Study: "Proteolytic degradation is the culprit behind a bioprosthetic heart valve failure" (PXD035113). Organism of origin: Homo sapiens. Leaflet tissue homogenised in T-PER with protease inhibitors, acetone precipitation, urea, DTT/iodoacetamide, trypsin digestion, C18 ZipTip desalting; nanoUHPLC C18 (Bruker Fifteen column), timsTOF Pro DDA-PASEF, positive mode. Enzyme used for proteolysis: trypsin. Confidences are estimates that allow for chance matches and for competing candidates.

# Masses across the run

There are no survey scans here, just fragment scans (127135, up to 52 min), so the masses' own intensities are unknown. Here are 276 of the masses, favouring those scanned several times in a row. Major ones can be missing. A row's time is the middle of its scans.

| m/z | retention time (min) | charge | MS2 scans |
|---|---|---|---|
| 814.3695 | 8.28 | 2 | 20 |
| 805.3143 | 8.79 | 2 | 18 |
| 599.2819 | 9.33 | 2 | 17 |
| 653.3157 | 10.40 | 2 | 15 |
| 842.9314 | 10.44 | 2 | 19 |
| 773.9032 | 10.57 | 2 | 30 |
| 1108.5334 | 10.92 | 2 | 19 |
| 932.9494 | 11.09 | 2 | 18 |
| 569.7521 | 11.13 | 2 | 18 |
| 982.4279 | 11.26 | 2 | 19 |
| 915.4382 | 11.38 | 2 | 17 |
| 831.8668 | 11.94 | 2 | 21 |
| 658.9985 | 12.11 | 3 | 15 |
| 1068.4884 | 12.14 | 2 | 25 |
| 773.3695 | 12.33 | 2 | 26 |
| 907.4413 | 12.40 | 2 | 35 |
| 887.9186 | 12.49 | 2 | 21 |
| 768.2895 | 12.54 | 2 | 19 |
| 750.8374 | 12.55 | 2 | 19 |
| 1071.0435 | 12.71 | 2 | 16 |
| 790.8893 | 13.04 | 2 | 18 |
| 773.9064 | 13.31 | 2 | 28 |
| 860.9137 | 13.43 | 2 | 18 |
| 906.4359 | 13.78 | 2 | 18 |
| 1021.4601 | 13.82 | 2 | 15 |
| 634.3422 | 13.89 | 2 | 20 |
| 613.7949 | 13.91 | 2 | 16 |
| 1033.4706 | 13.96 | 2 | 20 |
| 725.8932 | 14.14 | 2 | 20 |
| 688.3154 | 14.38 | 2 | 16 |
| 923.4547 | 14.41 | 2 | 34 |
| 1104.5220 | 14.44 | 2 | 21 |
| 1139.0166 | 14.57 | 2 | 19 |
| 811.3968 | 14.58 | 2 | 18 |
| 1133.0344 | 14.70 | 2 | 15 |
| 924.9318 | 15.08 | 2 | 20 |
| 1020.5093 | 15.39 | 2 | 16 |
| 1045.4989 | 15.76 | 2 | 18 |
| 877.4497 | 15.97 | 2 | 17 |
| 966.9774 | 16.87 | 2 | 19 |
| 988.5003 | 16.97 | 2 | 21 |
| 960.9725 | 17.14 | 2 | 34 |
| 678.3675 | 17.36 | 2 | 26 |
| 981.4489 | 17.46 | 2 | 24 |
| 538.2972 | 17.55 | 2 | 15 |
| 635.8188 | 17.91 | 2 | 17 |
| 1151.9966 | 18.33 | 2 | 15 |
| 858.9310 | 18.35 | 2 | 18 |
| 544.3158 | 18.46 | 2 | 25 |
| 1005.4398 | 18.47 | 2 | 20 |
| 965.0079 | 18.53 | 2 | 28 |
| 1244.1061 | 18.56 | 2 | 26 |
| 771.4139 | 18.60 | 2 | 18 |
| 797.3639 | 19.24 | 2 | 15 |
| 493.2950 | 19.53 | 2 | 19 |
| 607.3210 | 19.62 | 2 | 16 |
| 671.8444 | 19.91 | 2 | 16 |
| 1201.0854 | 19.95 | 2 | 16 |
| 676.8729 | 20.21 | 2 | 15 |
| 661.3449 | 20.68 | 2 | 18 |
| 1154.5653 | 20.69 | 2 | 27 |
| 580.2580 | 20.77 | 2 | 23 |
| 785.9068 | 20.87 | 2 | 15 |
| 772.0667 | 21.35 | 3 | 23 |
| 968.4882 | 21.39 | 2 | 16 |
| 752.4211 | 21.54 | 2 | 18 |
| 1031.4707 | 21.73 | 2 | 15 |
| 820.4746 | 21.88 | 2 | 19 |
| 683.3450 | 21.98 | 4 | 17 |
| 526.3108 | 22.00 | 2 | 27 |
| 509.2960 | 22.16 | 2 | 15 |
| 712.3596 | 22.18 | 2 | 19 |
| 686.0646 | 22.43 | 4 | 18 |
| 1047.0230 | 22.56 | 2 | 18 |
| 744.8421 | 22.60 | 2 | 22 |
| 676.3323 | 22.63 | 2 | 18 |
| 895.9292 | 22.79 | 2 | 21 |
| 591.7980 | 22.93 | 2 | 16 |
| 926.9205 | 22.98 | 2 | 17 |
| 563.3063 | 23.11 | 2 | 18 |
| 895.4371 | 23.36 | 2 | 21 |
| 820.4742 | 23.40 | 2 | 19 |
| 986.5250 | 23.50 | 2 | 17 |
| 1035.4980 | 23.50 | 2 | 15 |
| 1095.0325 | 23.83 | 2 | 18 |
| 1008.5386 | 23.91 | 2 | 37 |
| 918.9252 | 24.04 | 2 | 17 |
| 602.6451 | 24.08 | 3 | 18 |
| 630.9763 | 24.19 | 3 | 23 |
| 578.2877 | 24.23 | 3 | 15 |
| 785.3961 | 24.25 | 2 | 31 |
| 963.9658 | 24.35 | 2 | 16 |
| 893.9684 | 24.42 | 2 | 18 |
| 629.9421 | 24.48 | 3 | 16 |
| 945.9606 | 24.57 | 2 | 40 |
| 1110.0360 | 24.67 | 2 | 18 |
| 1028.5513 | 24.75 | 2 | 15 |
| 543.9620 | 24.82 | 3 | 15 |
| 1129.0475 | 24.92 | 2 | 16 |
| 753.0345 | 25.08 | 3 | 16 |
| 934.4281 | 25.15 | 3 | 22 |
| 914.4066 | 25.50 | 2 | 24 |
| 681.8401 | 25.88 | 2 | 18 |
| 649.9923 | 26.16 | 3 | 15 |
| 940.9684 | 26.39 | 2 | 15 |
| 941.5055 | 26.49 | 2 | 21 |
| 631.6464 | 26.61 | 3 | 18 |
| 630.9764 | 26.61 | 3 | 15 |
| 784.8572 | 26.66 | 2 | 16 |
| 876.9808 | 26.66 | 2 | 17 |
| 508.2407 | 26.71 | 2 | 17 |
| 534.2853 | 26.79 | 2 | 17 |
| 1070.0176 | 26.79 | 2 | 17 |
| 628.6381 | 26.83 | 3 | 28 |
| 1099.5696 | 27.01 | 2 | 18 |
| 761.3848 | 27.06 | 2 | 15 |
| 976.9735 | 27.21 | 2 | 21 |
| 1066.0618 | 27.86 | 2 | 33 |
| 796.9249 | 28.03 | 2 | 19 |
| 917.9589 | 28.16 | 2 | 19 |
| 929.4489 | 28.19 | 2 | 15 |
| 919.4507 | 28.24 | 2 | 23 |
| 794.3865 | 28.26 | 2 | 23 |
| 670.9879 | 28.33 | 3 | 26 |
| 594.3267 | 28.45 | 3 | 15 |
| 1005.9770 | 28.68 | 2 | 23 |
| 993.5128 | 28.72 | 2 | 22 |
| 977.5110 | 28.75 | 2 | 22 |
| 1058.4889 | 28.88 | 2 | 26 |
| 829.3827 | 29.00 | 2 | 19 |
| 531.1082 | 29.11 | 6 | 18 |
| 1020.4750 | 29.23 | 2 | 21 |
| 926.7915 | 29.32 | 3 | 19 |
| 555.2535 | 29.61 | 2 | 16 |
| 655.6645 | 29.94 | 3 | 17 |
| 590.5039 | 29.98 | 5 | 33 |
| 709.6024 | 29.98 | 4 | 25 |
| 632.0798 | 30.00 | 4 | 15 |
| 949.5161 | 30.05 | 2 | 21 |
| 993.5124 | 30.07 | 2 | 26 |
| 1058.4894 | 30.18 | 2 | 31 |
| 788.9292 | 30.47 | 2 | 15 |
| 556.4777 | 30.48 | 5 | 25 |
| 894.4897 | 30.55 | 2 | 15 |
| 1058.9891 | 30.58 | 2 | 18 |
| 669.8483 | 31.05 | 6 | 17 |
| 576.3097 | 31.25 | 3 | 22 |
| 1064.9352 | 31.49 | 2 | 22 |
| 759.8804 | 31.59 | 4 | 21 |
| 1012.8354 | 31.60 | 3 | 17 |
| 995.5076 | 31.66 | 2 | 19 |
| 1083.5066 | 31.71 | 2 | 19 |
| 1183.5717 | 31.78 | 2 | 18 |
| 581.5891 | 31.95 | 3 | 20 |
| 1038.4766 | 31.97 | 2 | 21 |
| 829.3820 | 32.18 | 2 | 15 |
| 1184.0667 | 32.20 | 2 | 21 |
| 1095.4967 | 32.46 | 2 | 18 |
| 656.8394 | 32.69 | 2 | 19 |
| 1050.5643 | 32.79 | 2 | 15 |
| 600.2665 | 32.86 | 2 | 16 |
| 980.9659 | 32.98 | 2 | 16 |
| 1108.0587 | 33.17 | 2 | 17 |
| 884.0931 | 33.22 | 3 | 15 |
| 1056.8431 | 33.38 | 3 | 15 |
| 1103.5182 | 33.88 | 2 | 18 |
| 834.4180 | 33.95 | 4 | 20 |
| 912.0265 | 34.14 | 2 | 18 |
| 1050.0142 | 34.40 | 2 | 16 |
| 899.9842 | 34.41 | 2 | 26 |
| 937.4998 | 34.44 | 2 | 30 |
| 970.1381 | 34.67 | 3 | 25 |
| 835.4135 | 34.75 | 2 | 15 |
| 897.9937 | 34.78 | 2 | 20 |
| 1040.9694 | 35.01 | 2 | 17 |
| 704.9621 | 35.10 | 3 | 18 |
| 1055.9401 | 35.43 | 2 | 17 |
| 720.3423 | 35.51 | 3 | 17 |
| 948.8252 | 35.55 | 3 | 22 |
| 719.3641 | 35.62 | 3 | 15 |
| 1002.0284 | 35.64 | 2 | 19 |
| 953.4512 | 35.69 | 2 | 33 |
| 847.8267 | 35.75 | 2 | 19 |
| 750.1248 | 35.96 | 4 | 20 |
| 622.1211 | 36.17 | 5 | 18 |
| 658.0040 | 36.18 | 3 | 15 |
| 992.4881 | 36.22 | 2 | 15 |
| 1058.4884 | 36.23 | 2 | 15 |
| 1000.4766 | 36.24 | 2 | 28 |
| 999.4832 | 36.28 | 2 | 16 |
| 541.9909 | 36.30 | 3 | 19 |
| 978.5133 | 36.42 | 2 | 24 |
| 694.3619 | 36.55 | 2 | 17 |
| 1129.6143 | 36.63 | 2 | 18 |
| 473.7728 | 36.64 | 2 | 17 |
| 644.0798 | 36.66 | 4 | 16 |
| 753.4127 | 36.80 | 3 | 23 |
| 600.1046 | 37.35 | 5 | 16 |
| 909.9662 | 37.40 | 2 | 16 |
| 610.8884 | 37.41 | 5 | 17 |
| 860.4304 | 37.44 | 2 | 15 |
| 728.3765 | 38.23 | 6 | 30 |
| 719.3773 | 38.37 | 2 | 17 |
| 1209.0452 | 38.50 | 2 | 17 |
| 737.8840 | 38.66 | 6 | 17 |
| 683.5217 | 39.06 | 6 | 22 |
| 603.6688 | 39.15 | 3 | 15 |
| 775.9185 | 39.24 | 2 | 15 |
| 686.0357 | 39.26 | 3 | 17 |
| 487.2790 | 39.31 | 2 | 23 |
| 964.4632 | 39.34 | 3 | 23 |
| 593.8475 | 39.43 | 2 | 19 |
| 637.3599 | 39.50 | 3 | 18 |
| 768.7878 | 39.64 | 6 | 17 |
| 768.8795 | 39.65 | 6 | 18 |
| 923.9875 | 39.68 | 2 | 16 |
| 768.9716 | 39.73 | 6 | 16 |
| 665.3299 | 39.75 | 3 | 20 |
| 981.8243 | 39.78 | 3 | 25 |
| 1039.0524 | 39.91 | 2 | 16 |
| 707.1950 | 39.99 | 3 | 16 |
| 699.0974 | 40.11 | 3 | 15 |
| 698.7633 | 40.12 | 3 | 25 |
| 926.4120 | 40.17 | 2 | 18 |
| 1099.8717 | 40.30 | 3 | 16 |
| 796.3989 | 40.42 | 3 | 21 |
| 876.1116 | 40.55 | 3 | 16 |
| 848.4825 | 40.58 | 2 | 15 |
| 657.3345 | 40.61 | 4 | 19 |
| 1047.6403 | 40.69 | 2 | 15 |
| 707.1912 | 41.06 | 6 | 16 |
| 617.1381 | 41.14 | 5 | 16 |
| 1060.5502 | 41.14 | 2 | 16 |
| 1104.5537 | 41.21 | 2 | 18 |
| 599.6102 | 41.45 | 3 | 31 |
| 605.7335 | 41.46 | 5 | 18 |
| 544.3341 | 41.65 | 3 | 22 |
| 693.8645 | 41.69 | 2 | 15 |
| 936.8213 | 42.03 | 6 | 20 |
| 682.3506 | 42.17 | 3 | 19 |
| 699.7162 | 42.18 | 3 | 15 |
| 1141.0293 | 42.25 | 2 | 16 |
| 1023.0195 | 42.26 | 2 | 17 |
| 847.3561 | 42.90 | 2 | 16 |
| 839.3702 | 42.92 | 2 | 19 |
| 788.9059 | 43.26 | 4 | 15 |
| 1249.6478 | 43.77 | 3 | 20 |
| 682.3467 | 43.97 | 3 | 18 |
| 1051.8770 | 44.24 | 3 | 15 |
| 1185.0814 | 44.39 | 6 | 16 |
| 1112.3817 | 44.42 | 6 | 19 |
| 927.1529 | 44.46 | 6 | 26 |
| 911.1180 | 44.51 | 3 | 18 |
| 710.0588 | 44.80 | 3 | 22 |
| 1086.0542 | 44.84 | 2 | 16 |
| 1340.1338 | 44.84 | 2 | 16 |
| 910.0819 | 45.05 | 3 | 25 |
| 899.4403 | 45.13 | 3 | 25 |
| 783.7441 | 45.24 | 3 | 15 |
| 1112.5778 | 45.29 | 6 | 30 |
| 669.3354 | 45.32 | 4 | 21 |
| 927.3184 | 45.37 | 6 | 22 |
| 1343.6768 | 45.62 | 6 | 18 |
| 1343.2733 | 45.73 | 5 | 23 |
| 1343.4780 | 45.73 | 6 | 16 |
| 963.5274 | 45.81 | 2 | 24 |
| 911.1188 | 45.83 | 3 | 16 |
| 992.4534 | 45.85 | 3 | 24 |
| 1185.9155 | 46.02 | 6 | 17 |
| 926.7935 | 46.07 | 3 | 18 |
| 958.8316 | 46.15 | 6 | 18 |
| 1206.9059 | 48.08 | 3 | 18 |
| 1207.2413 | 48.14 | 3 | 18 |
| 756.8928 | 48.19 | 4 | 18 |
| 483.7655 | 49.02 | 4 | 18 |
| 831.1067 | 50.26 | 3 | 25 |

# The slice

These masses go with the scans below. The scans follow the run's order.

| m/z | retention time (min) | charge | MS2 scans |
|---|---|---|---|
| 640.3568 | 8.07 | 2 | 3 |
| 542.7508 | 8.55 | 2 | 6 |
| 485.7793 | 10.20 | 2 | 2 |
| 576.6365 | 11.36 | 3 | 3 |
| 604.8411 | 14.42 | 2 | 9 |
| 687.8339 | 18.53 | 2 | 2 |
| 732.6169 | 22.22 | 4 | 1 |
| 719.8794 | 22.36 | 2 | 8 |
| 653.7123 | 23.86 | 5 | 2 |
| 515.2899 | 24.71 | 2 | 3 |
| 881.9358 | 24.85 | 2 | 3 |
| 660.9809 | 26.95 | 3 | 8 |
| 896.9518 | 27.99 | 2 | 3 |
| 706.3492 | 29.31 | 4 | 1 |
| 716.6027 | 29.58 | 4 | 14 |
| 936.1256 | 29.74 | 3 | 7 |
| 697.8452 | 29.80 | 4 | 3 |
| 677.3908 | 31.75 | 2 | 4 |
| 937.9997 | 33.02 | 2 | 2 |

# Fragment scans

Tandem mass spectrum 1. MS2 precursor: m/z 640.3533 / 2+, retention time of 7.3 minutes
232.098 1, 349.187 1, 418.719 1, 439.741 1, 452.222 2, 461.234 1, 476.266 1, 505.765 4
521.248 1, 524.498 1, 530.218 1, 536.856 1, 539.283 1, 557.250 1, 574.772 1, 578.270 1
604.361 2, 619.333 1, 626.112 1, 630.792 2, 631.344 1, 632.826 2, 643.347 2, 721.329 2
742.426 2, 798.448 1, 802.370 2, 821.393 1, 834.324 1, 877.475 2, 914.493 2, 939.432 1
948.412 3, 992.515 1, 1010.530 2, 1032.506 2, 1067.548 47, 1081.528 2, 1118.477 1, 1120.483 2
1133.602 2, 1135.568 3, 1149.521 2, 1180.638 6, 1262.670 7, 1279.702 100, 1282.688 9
Proposed sequence: VIGPDGHKEVTK (99%)
Assignments: y4 at 476.266; y5 at 604.361; y7 at 798.448; y9 at 1010.530; y9 2+ at 505.765; y10 at 1067.548; y11 at 1180.638; b6 at 539.283; b11 at 1133.602; y9-H2O at 992.515; parent-H2O 2+ at 631.344; parent at 1279.702

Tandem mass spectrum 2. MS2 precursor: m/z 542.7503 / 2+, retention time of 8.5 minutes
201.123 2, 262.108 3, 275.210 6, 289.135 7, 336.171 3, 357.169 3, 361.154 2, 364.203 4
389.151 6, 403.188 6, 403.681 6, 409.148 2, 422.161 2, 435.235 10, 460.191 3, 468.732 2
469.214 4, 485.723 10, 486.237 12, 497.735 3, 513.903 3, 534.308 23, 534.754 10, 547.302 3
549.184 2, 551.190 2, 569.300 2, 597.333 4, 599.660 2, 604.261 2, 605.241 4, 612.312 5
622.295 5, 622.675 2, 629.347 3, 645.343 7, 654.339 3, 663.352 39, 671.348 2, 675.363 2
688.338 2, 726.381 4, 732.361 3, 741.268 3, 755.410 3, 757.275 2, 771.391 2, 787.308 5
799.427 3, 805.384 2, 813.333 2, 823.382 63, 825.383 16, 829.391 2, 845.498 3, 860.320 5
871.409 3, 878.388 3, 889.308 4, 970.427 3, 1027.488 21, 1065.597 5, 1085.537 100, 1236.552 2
Proposed sequence: GGFC[+57.0215]EVC[+57.0215]KK (99%)
Assignments: y2 at 275.210; y3 at 435.235; y4 at 534.308; y5 at 663.352; y6 at 823.382; y7 2+ at 485.723; y8 at 1027.488; b5 at 551.190; y5-H2O at 645.343; y6-H2O at 805.384; y6-H2O 2+ at 403.188; y6-NH3 2+ at 403.681; internal C[+57.0215]K at 289.135; internal C[+57.0215]EV at 389.151; internal C[+57.0215]EVC[+57.0215] at 549.184

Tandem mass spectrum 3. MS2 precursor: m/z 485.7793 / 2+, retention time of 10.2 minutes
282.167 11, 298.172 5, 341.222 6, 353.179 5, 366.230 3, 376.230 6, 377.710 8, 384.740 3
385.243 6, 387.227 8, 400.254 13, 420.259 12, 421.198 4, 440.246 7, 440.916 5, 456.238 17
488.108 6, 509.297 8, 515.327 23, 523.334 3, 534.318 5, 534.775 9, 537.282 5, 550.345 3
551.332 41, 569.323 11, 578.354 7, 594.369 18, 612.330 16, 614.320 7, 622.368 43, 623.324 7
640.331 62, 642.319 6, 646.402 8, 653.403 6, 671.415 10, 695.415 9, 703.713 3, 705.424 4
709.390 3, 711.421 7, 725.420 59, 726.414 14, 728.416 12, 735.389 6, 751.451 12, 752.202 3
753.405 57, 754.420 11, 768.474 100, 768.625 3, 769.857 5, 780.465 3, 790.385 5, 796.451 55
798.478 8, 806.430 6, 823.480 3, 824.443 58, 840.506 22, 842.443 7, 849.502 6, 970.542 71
Proposed sequence: MAPRPSLAK (99%)
Assignments: y6 at 671.415; y7 at 768.474; y7 2+ at 384.740; y8 2+ at 420.259; b4 at 456.238; b6 at 640.331; b7 at 753.405; b8 at 824.443; y4-H2O at 400.254; y6-H2O at 653.403; y7-NH3 at 751.451; y7-NH3 2+ at 376.230; b7-H2O at 735.389; b8-H2O at 806.430; a6 at 612.330; a8 at 796.451; internal PRPSL at 551.332; internal PRPSLA at 622.368

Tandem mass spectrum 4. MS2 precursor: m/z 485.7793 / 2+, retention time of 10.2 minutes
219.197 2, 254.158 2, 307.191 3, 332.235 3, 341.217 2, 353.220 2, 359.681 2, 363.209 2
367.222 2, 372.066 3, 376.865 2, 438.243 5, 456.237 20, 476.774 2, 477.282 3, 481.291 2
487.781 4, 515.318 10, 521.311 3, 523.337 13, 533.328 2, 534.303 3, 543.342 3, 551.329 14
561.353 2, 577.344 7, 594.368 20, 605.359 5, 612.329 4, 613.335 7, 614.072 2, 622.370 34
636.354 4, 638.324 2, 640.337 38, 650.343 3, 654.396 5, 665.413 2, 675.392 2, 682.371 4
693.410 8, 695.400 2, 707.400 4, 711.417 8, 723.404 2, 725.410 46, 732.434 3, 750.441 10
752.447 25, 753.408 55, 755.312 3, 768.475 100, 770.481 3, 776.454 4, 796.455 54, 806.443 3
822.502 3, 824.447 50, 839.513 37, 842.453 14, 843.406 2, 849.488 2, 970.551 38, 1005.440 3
The same precursor as scan 3 and at about the same time. Recurring here: scan 3's b4, b7, b8 and y7.
Proposed sequence: MAPRPSLAK (98%)
Assignments: y5 at 515.318; y7 at 768.475; y8 at 839.513; b4 at 456.237; b7 at 753.408; b8 at 824.447; y6-NH3 at 654.396; b8-H2O at 806.443; a7 at 725.410; a8 at 796.455; parent-H2O 2+ at 476.774; parent at 970.551; internal PRPSL at 551.329; internal PRPSLA at 622.370

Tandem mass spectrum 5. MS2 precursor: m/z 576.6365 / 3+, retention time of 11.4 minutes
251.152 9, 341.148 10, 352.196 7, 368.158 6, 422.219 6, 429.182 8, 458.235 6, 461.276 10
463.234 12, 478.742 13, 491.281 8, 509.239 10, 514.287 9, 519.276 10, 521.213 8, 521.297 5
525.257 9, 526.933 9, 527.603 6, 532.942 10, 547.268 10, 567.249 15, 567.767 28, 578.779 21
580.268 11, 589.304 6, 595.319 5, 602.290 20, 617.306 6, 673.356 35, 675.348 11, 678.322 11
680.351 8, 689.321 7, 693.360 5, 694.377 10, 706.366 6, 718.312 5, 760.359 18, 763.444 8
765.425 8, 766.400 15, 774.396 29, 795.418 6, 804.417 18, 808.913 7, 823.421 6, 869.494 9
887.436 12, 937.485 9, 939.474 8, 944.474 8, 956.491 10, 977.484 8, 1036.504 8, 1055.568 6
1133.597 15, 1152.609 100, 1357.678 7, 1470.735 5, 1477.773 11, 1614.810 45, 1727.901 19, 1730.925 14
Proposed sequence: IHTDKPVYTPDQSVK (99%)
Assignments: y4 at 461.276; y6 at 673.356; y7 at 774.396; y10 at 1133.597; y13 at 1477.773; y14 at 1614.810; b2 at 251.152; b3 at 352.196; b5 at 595.319; b9 at 1055.568; b10 at 1152.609; y12-NH3 2+ at 680.351; b6-NH3 at 675.348; b8-NH3 at 937.485; b9-H2O 2+ at 519.276; parent at 1727.901; internal PDQ at 341.148

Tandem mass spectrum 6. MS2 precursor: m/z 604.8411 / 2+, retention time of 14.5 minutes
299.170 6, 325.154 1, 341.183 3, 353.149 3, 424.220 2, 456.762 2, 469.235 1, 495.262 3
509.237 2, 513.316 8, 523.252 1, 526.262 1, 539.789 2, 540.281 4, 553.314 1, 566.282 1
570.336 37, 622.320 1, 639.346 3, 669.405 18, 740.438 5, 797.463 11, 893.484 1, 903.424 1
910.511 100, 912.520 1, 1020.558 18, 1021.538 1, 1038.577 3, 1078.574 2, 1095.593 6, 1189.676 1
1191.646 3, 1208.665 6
Proposed sequence: GPTVGGGLPGIGVQ (60%)
Assignments: y8 at 740.438; y9 at 797.463; b6 at 469.235; b7 at 526.262; b8 at 639.346; parent at 1208.665

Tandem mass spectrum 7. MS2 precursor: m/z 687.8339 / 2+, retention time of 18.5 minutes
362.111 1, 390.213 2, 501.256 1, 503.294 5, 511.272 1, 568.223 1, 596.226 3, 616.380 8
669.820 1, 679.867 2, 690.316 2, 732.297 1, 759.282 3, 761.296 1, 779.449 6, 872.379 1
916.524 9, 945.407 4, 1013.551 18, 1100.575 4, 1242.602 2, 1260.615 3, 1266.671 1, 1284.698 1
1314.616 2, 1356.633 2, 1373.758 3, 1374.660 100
Proposed sequence: GGC[+57.0215]SPHYILNTR (99%)
Assignments: y3 at 390.213; y4 at 503.294; y5 at 616.380; y6 at 779.449; y8 at 1013.551; y9 at 1100.575; y10 at 1260.615; b4 at 362.111; b6 at 596.226; b7 at 759.282; b8 at 872.379; y10-H2O at 1242.602; parent at 1374.660

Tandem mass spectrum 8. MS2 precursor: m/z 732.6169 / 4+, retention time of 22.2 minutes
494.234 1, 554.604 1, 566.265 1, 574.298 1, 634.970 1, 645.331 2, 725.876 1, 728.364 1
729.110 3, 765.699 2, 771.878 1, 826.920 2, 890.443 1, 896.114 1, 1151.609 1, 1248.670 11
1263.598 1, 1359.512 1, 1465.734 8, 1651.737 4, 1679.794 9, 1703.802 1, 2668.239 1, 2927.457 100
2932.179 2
Proposed sequence: SRPVRDC[+57.0215]DDVLQTHPSGTQSGIFNIK (60%)
Assignments: y11 at 1151.609; y12 at 1248.670; b13 2+ at 771.878; b14 at 1679.794; b24 at 2668.239; parent-NH3 4+ at 728.364; parent at 2927.457

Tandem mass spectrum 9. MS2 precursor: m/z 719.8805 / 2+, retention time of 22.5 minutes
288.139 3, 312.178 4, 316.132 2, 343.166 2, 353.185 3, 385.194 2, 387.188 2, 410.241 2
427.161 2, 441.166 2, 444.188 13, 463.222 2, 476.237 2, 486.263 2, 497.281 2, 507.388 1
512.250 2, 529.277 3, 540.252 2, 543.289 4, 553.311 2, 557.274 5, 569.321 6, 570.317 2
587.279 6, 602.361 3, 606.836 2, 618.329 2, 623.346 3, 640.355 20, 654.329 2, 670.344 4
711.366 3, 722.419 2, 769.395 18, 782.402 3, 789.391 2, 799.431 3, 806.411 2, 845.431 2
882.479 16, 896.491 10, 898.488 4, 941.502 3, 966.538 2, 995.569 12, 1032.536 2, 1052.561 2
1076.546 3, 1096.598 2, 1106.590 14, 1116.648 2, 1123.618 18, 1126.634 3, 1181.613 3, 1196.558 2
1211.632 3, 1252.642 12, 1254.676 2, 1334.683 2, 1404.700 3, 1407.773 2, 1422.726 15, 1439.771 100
Proposed sequence: WEQLLEASAVHR (90%)
Assignments: y2 at 312.178; y5 at 569.321; y6 at 640.355; y7 at 769.395; y7 2+ at 385.194; y8 at 882.479; y9 at 995.569; y10 at 1123.618; y11 at 1252.642; b2 at 316.132; b3 at 444.188; b4 at 557.274; b5 at 670.344; y10-NH3 at 1106.590; y10-H2O 2+ at 553.311; y11-NH3 2+ at 618.329; b3-NH3 at 427.161; b4-NH3 at 540.252; a2 at 288.139; a4 at 529.277; parent-NH3 2+ at 711.366

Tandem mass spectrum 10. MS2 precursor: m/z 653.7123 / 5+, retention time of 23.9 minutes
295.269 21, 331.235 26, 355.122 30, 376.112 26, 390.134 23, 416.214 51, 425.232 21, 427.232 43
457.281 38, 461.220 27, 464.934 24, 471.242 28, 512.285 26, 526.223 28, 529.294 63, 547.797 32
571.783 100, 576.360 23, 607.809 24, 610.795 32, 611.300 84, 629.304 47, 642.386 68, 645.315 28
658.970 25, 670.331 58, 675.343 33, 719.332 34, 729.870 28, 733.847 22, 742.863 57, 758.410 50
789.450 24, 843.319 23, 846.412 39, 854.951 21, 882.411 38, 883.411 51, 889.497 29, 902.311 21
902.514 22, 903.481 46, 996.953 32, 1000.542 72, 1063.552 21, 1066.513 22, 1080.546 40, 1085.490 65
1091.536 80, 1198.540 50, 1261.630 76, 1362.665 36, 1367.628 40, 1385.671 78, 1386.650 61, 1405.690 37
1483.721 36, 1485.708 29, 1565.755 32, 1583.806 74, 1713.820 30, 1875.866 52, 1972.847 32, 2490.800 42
Proposed sequence: EIRKEEYGHNEVVEYDC[+57.0215]NPNFIIN[+0.9840]GPK (80%)
Assignments: y4 at 416.214; y5 at 529.294; y6 at 642.386; y7 at 789.450; y8 at 903.481; y9 at 1000.542; b9 2+ at 571.783; b11 at 1385.671; b12 2+ at 742.863; b13 at 1583.806; b15 at 1875.866; y11-NH3 2+ at 629.304; y15-NH3 2+ at 882.411; b11-H2O at 1367.628; b12-H2O 2+ at 733.847; b13-H2O at 1565.755

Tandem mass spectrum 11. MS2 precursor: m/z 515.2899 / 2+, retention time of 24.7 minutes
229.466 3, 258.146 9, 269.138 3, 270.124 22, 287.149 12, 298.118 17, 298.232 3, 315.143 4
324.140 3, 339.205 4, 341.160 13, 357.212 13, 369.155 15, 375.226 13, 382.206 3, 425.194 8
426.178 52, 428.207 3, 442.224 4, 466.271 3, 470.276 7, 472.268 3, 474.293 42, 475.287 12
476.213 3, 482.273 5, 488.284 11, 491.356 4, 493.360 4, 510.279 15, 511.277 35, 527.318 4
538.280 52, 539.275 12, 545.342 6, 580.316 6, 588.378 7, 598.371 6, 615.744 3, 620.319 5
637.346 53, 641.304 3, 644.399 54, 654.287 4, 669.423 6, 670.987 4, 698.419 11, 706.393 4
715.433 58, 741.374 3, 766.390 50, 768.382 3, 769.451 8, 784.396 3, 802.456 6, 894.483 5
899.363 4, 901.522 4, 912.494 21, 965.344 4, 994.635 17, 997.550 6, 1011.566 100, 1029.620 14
Proposed sequence: QWAGLVEKV (99%)
Assignments: y3 at 375.226; y4 at 474.293; y6 at 644.399; y7 at 715.433; y8 at 901.522; b2 at 315.143; b7 at 784.396; b8 at 912.494; y3-H2O at 357.212; y7-NH3 at 698.419; b2-NH3 at 298.118; b3-NH3 at 369.155; b4-H2O at 425.194; b4-NH3 at 426.178; b5-H2O at 538.280; b6-H2O at 637.346; b7-H2O at 766.390; b8-H2O at 894.483; a2 at 287.149; internal EK at 258.146

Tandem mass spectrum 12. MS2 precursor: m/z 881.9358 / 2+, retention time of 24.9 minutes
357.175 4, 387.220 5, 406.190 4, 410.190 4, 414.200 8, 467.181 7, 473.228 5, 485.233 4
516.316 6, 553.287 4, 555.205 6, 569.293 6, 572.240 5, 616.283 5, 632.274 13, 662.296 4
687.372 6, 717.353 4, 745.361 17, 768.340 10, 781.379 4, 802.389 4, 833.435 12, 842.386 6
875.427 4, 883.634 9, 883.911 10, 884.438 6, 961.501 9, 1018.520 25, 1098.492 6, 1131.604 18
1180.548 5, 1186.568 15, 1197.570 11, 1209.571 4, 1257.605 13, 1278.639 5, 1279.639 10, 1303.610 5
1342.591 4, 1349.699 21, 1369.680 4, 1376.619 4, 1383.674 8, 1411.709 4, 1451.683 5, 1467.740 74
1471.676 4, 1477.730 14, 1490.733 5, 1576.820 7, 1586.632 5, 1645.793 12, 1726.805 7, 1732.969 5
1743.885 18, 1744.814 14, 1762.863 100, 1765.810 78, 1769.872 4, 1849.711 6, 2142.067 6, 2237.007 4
Proposed sequence: GEVQAM[+15.9949]LGQSTEELRV (99%)
Assignments: y4 at 516.316; y7 at 833.435; y8 at 961.501; y9 at 1018.520; y10 at 1131.604; y11 at 1278.639; y12 at 1349.699; y13 at 1477.730; y14 at 1576.820; b4 at 414.200; b5 at 485.233; b6 at 632.274; b7 at 745.361; b8 at 802.389; b13 at 1376.619; b15 at 1645.793; b14-H2O at 1471.676; parent at 1762.863; internal TEEL at 473.228

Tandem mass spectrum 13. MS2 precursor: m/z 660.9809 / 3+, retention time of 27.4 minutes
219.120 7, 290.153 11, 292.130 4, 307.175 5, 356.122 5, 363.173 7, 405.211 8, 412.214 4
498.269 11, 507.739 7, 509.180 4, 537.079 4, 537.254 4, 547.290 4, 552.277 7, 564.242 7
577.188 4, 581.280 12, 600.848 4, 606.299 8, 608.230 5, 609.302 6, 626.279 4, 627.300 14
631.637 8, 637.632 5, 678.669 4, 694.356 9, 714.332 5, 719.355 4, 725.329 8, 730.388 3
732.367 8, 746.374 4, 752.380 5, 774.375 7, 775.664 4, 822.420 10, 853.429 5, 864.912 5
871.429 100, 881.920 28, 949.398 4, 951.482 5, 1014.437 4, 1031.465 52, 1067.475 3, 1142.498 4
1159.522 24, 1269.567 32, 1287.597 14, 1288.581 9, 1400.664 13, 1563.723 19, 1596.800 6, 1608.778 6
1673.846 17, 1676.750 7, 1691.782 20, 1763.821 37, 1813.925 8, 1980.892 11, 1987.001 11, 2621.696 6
Proposed sequence: AFAQYLQQC[+57.0215]PFEDHVK (99%)
Assignments: y4 at 498.269; y5 at 627.300; y6 at 774.375; y7 at 871.429; y8 at 1031.465; y9 at 1159.522; y10 at 1287.597; y11 at 1400.664; y12 at 1563.723; y13 at 1691.782; y14 2+ at 881.920; b3 at 290.153; b5 at 581.280; b6 at 694.356; b7 at 822.420; y5-H2O at 609.302; y7-H2O at 853.429; y8-NH3 at 1014.437; y9-NH3 at 1142.498; y10-H2O at 1269.567; b5-NH3 at 564.242; internal QY at 292.130; internal QYL at 405.211; internal PFEDHV at 725.329

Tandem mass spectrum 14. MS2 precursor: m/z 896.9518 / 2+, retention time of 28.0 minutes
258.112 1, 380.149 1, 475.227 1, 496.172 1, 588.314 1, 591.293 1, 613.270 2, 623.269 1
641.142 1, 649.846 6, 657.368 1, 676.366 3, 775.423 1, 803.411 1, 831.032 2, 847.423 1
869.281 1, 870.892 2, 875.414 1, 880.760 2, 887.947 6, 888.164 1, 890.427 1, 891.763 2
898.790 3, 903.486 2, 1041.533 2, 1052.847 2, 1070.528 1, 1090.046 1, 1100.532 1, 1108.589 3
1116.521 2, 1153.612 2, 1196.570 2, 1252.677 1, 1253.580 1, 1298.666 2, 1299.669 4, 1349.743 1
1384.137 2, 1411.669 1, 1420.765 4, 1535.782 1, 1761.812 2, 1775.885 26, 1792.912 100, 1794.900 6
Proposed sequence: QEDAPVIHQEMIGGLR (80%)
Assignments: y7 at 775.423; y8 at 903.486; y10 at 1153.612; y11 at 1252.677; y12 at 1349.743; y13 at 1420.765; y14 at 1535.782; b2 at 258.112; b8 at 890.427; b6-NH3 at 623.269; parent-H2O 2+ at 887.947

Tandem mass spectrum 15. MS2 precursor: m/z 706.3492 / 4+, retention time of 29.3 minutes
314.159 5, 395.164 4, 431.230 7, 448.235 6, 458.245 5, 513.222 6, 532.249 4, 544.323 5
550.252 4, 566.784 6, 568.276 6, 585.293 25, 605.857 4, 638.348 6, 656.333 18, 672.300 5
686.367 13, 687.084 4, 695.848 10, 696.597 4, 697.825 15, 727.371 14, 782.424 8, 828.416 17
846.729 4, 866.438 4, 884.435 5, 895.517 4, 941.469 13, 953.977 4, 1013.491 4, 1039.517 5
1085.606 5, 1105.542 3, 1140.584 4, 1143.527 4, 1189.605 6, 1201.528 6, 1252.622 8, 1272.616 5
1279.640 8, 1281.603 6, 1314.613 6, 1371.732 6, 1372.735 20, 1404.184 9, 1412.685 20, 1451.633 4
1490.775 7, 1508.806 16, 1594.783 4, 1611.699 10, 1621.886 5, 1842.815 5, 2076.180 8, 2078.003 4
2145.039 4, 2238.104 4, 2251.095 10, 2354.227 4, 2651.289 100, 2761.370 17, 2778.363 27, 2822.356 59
Proposed sequence: GNP[+15.9949]GSHFC[+57.0215]GGTLIHPSFVLTAAHC[+57.0215]LR (30%)
Assignments: y3 at 448.235; y4 at 585.293; y5 at 656.333; y6 at 727.371; y7 at 828.416; y12 at 1371.732; y12 2+ at 686.367; y13 at 1508.806; y14 at 1621.886; y24 at 2651.289; y24 3+ at 884.435; b12 at 1201.528; b13 at 1314.613; b14 at 1451.633; b22 at 2238.104; y4-NH3 at 568.276; y13-H2O at 1490.775; b20-H2O at 2078.003; b20-H2O 2+ at 1039.517; parent 3+ at 941.469; internal PSFV at 431.230

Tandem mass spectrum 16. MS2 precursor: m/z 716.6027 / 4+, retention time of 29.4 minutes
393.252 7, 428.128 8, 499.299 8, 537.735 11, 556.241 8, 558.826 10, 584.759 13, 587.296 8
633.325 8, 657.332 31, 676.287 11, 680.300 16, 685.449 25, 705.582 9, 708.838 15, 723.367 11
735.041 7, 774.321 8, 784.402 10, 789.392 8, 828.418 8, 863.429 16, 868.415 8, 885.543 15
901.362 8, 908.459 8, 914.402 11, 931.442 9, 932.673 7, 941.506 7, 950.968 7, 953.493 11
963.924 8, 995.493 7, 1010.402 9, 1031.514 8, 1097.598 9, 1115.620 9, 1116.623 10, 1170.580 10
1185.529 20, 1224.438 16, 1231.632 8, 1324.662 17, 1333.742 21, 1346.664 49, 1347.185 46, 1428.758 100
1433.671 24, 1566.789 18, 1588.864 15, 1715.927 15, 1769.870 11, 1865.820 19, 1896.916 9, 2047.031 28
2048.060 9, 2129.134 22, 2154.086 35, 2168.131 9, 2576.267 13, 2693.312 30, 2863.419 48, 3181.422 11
Proposed sequence: GNPGSHFC[+57.0215]GGTLIHPSFVLTAAH[+57.0215]C[+57.0215]LR (30%)
Assignments: y6 at 784.402; y9 at 1097.598; y12 at 1428.758; y24 2+ at 1346.664; b12 at 1185.529; b24 at 2576.267; y7-NH3 at 868.415; b7-NH3 at 680.300; b12-NH3 2+ at 584.759; b20-H2O 2+ at 1031.514; parent at 2863.419

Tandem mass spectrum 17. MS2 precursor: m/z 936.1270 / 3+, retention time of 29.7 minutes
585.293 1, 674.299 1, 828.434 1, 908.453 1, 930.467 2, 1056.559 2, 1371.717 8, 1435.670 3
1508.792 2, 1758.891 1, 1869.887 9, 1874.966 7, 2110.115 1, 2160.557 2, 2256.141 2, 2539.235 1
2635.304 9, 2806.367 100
Proposed sequence: GNPGSHFC[+57.0215]GGTLIHPSFVLTAAHC[+57.0215]LR (60%)
Assignments: y4 at 585.293; y12 at 1371.717; y13 at 1508.792; y24 at 2635.304; b14 at 1435.670; parent-NH3 3+ at 930.467; parent at 2806.367

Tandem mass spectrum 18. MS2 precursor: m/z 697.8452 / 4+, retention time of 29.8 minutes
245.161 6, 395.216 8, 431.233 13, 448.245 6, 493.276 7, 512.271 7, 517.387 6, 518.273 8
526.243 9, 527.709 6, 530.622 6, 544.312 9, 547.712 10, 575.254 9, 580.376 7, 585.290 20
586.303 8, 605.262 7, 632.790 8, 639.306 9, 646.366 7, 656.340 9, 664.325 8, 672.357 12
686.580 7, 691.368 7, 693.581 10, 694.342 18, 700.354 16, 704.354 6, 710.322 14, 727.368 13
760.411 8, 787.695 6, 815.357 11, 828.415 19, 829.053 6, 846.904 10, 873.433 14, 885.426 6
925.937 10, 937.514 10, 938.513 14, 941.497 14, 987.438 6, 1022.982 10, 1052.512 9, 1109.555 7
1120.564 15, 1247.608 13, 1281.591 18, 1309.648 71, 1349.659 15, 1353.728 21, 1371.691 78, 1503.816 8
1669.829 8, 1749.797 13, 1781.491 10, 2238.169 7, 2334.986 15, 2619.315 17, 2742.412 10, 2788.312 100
Proposed sequence: GNPGSHFC[+57.0215]GGTLIHPS[-18.0106]FVLTAAHC[+57.0215]LR (15%); else GNPGSHFC[+57.0215]GGT[-18.0106]LIHPSFVLTAAHC[+57.0215]LR (10%); else GNPGS[-18.0106]HFC[+57.0215]GGTLIHPSFVLTAAHC[+57.0215]LR (10%)
Assignments under the best match: y4 at 585.290; y5 at 656.340; y6 at 727.368; y7 at 828.415; y8 at 941.497; y12 at 1353.728; y5-NH3 at 639.306; y9-NH3 2+ at 512.271; b11-H2O 2+ at 527.709; b13-NH3 at 1281.591; b20-NH3 2+ at 1022.982; parent-NH3 4+ at 693.581

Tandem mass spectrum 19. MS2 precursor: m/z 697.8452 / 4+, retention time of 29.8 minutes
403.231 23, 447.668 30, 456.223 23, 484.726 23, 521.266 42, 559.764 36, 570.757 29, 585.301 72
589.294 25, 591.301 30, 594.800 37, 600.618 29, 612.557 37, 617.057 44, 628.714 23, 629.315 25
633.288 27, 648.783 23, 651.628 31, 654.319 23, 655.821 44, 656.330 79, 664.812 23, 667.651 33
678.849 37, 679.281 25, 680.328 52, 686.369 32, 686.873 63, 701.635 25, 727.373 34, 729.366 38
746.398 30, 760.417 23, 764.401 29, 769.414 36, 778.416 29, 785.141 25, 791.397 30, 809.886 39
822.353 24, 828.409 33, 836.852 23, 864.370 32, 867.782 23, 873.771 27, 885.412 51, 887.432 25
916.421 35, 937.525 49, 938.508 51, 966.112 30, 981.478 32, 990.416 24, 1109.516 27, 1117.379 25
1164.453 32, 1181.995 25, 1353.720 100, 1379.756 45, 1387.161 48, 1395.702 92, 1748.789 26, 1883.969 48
Proposed sequence: GNPGSHFC[+57.0215]GGT[-18.0106]LIHPSFVLTAAHC[+57.0215]LR (15%); else GNPGSHFC[+57.0215]GGTLIHPS[-18.0106]FVLTAAHC[+57.0215]LR (10%); else GNPGS[-18.0106]HFC[+57.0215]GGTLIHPSFVLTAAHC[+57.0215]LR (10%)
Assignments under the best match: y4 at 585.301; y5 at 656.330; y6 at 727.373; y7 at 828.409; y12 2+ at 686.369; b17 at 1748.789; b19 3+ at 654.319; y11-NH3 2+ at 629.315; y12-H2O at 1353.720

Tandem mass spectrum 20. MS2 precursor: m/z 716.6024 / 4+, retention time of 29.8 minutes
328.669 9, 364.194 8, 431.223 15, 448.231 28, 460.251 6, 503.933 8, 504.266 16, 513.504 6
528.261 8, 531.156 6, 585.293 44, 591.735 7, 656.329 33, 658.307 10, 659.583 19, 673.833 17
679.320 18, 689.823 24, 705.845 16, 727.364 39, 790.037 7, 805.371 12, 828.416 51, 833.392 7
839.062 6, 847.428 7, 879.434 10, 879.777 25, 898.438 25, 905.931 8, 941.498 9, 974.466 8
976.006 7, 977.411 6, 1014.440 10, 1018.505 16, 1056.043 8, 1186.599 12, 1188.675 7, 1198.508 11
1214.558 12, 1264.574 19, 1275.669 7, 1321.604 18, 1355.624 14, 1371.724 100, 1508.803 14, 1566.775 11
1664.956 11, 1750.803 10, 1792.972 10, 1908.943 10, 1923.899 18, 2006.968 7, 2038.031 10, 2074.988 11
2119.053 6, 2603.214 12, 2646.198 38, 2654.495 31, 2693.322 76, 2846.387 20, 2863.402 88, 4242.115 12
Proposed sequence: [+57.0215]-GNPGSHFC[+57.0215]GGTLIHPSFVLTAAHC[+57.0215]LR (20%); else GNPGSH[+57.0215]FC[+57.0215]GGTLIHPSFVLTAAHC[+57.0215]LR (10%)
Assignments under the best match: y3 at 448.231; y4 at 585.293; y5 at 656.329; y5 2+ at 328.669; y6 at 727.364; y6 2+ at 364.194; y7 at 828.416; y8 at 941.498; y12 at 1371.724; y13 at 1508.803; y24 4+ at 659.583; b13 at 1355.624; b19 2+ at 1018.505; b19 3+ at 679.320; b20-H2O at 2119.053; parent at 2863.402

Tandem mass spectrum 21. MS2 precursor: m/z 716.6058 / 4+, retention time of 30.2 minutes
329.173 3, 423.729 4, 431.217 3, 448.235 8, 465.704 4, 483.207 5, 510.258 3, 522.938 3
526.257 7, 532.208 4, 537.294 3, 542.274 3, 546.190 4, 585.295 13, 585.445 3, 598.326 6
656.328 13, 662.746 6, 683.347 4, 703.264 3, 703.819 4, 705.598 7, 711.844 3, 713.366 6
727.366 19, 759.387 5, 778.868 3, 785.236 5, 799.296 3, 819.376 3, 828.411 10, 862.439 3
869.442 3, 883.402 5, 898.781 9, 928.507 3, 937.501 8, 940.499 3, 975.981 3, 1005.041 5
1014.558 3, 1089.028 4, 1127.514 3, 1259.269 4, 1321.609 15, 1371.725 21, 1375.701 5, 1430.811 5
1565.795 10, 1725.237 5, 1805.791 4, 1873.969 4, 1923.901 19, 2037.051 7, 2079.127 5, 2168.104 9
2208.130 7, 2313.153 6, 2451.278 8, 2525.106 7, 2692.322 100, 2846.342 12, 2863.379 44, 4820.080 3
Proposed sequence: GNPGSHFC[+57.0215]GGTLIH[+57.0215]PSFVLTAAHC[+57.0215]LR (30%)
Assignments: y3 at 448.235; y4 at 585.295; y5 at 656.328; y6 at 727.366; y7 at 828.411; y12 at 1371.725; y13 at 1565.795; y24 at 2692.322; b17-H2O at 1805.791; parent at 2863.379

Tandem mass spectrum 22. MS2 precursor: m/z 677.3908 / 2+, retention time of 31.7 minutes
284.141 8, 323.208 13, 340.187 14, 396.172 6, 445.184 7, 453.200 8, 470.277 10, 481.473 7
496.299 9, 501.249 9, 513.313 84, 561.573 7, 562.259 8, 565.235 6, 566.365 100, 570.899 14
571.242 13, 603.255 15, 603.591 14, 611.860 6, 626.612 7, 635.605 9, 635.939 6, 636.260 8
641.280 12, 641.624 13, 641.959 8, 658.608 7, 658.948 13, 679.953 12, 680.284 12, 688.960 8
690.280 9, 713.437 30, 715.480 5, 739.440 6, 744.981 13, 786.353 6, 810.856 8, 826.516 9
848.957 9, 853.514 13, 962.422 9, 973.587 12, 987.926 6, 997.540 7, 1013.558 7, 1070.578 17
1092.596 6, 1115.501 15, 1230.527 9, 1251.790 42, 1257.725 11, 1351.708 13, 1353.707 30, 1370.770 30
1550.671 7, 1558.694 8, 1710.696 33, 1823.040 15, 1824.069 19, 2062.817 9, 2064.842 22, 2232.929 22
Proposed sequence: GLLGC[+57.0215]NIIPLQR (90%)
Assignments: y4 at 513.313; y8 at 1013.558; y9 at 1070.578; b5 at 501.249; b4-H2O at 323.208

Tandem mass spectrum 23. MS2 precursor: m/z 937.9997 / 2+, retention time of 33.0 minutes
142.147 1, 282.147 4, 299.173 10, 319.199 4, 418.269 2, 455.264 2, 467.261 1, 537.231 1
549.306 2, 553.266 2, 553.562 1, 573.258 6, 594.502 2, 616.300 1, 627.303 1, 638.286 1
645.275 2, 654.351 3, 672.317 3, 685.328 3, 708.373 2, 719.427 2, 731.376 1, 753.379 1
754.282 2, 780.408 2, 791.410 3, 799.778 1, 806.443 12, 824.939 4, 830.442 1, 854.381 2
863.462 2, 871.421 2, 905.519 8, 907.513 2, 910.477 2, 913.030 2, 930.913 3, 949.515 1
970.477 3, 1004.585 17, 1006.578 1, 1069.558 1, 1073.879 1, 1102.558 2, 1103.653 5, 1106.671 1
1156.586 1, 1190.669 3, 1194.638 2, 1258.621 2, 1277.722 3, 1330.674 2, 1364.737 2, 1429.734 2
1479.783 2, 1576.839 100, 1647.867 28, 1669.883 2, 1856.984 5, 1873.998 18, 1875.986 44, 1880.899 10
Proposed sequence: NLAPDSSSVVVSGLMVATK (99%)
Assignments: y3 at 319.199; y4 at 418.269; y5 at 549.306; y8 at 806.443; y9 at 905.519; y10 at 1004.585; y11 at 1103.653; y12 at 1190.669; y13 at 1277.722; y14 at 1364.737; y15 at 1479.783; y16 at 1576.839; y17 at 1647.867; b3 at 299.173; b7 at 685.328; b9 at 871.421; b10 at 970.477; b11 at 1069.558; b12 at 1156.586; y15-H2O 2+ at 731.376; y16-NH3 2+ at 780.408; b3-NH3 at 282.147; b9-NH3 at 854.381; internal PDSSSV at 573.258

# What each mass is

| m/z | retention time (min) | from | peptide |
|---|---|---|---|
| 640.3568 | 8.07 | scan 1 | VIGPDGHKEVTK |
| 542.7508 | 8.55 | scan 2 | GGFC[+57.0215]EVC[+57.0215]KK |
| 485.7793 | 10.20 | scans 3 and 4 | MAPRPSLAK |
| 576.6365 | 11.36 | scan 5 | IHTDKPVYTPDQSVK |
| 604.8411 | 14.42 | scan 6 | GPTVGGGLPGIGVQ (uncertain) |
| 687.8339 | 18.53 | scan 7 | GGC[+57.0215]SPHYILNTR |
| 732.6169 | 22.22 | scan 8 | SRPVRDC[+57.0215]DDVLQTHPSGTQSGIFNIK (uncertain) |
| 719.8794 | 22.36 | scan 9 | WEQLLEASAVHR |
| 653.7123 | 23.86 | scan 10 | EIRKEEYGHNEVVEYDC[+57.0215]NPNFIIN[+0.9840]GPK (uncertain) |
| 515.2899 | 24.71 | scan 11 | QWAGLVEKV |
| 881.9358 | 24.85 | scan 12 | GEVQAM[+15.9949]LGQSTEELRV |
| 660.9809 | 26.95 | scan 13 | AFAQYLQQC[+57.0215]PFEDHVK |
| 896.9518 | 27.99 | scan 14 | QEDAPVIHQEMIGGLR (uncertain) |
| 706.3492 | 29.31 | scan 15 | GNP[+15.9949]GSHFC[+57.0215]GGTLIHPSFVLTAAHC[+57.0215]LR (only a guess) |
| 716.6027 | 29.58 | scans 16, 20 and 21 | GNPGSHFC[+57.0215]GGTLIHPSFVLTAAH[+57.0215]C[+57.0215]LR (only a guess) |
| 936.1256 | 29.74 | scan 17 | GNPGSHFC[+57.0215]GGTLIHPSFVLTAAHC[+57.0215]LR (uncertain) |
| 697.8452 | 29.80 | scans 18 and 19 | GNPGSHFC[+57.0215]GGTLIHPS[-18.0106]FVLTAAHC[+57.0215]LR (only a guess) |
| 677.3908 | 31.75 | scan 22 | GLLGC[+57.0215]NIIPLQR |
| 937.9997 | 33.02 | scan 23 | NLAPDSSSVVVSGLMVATK |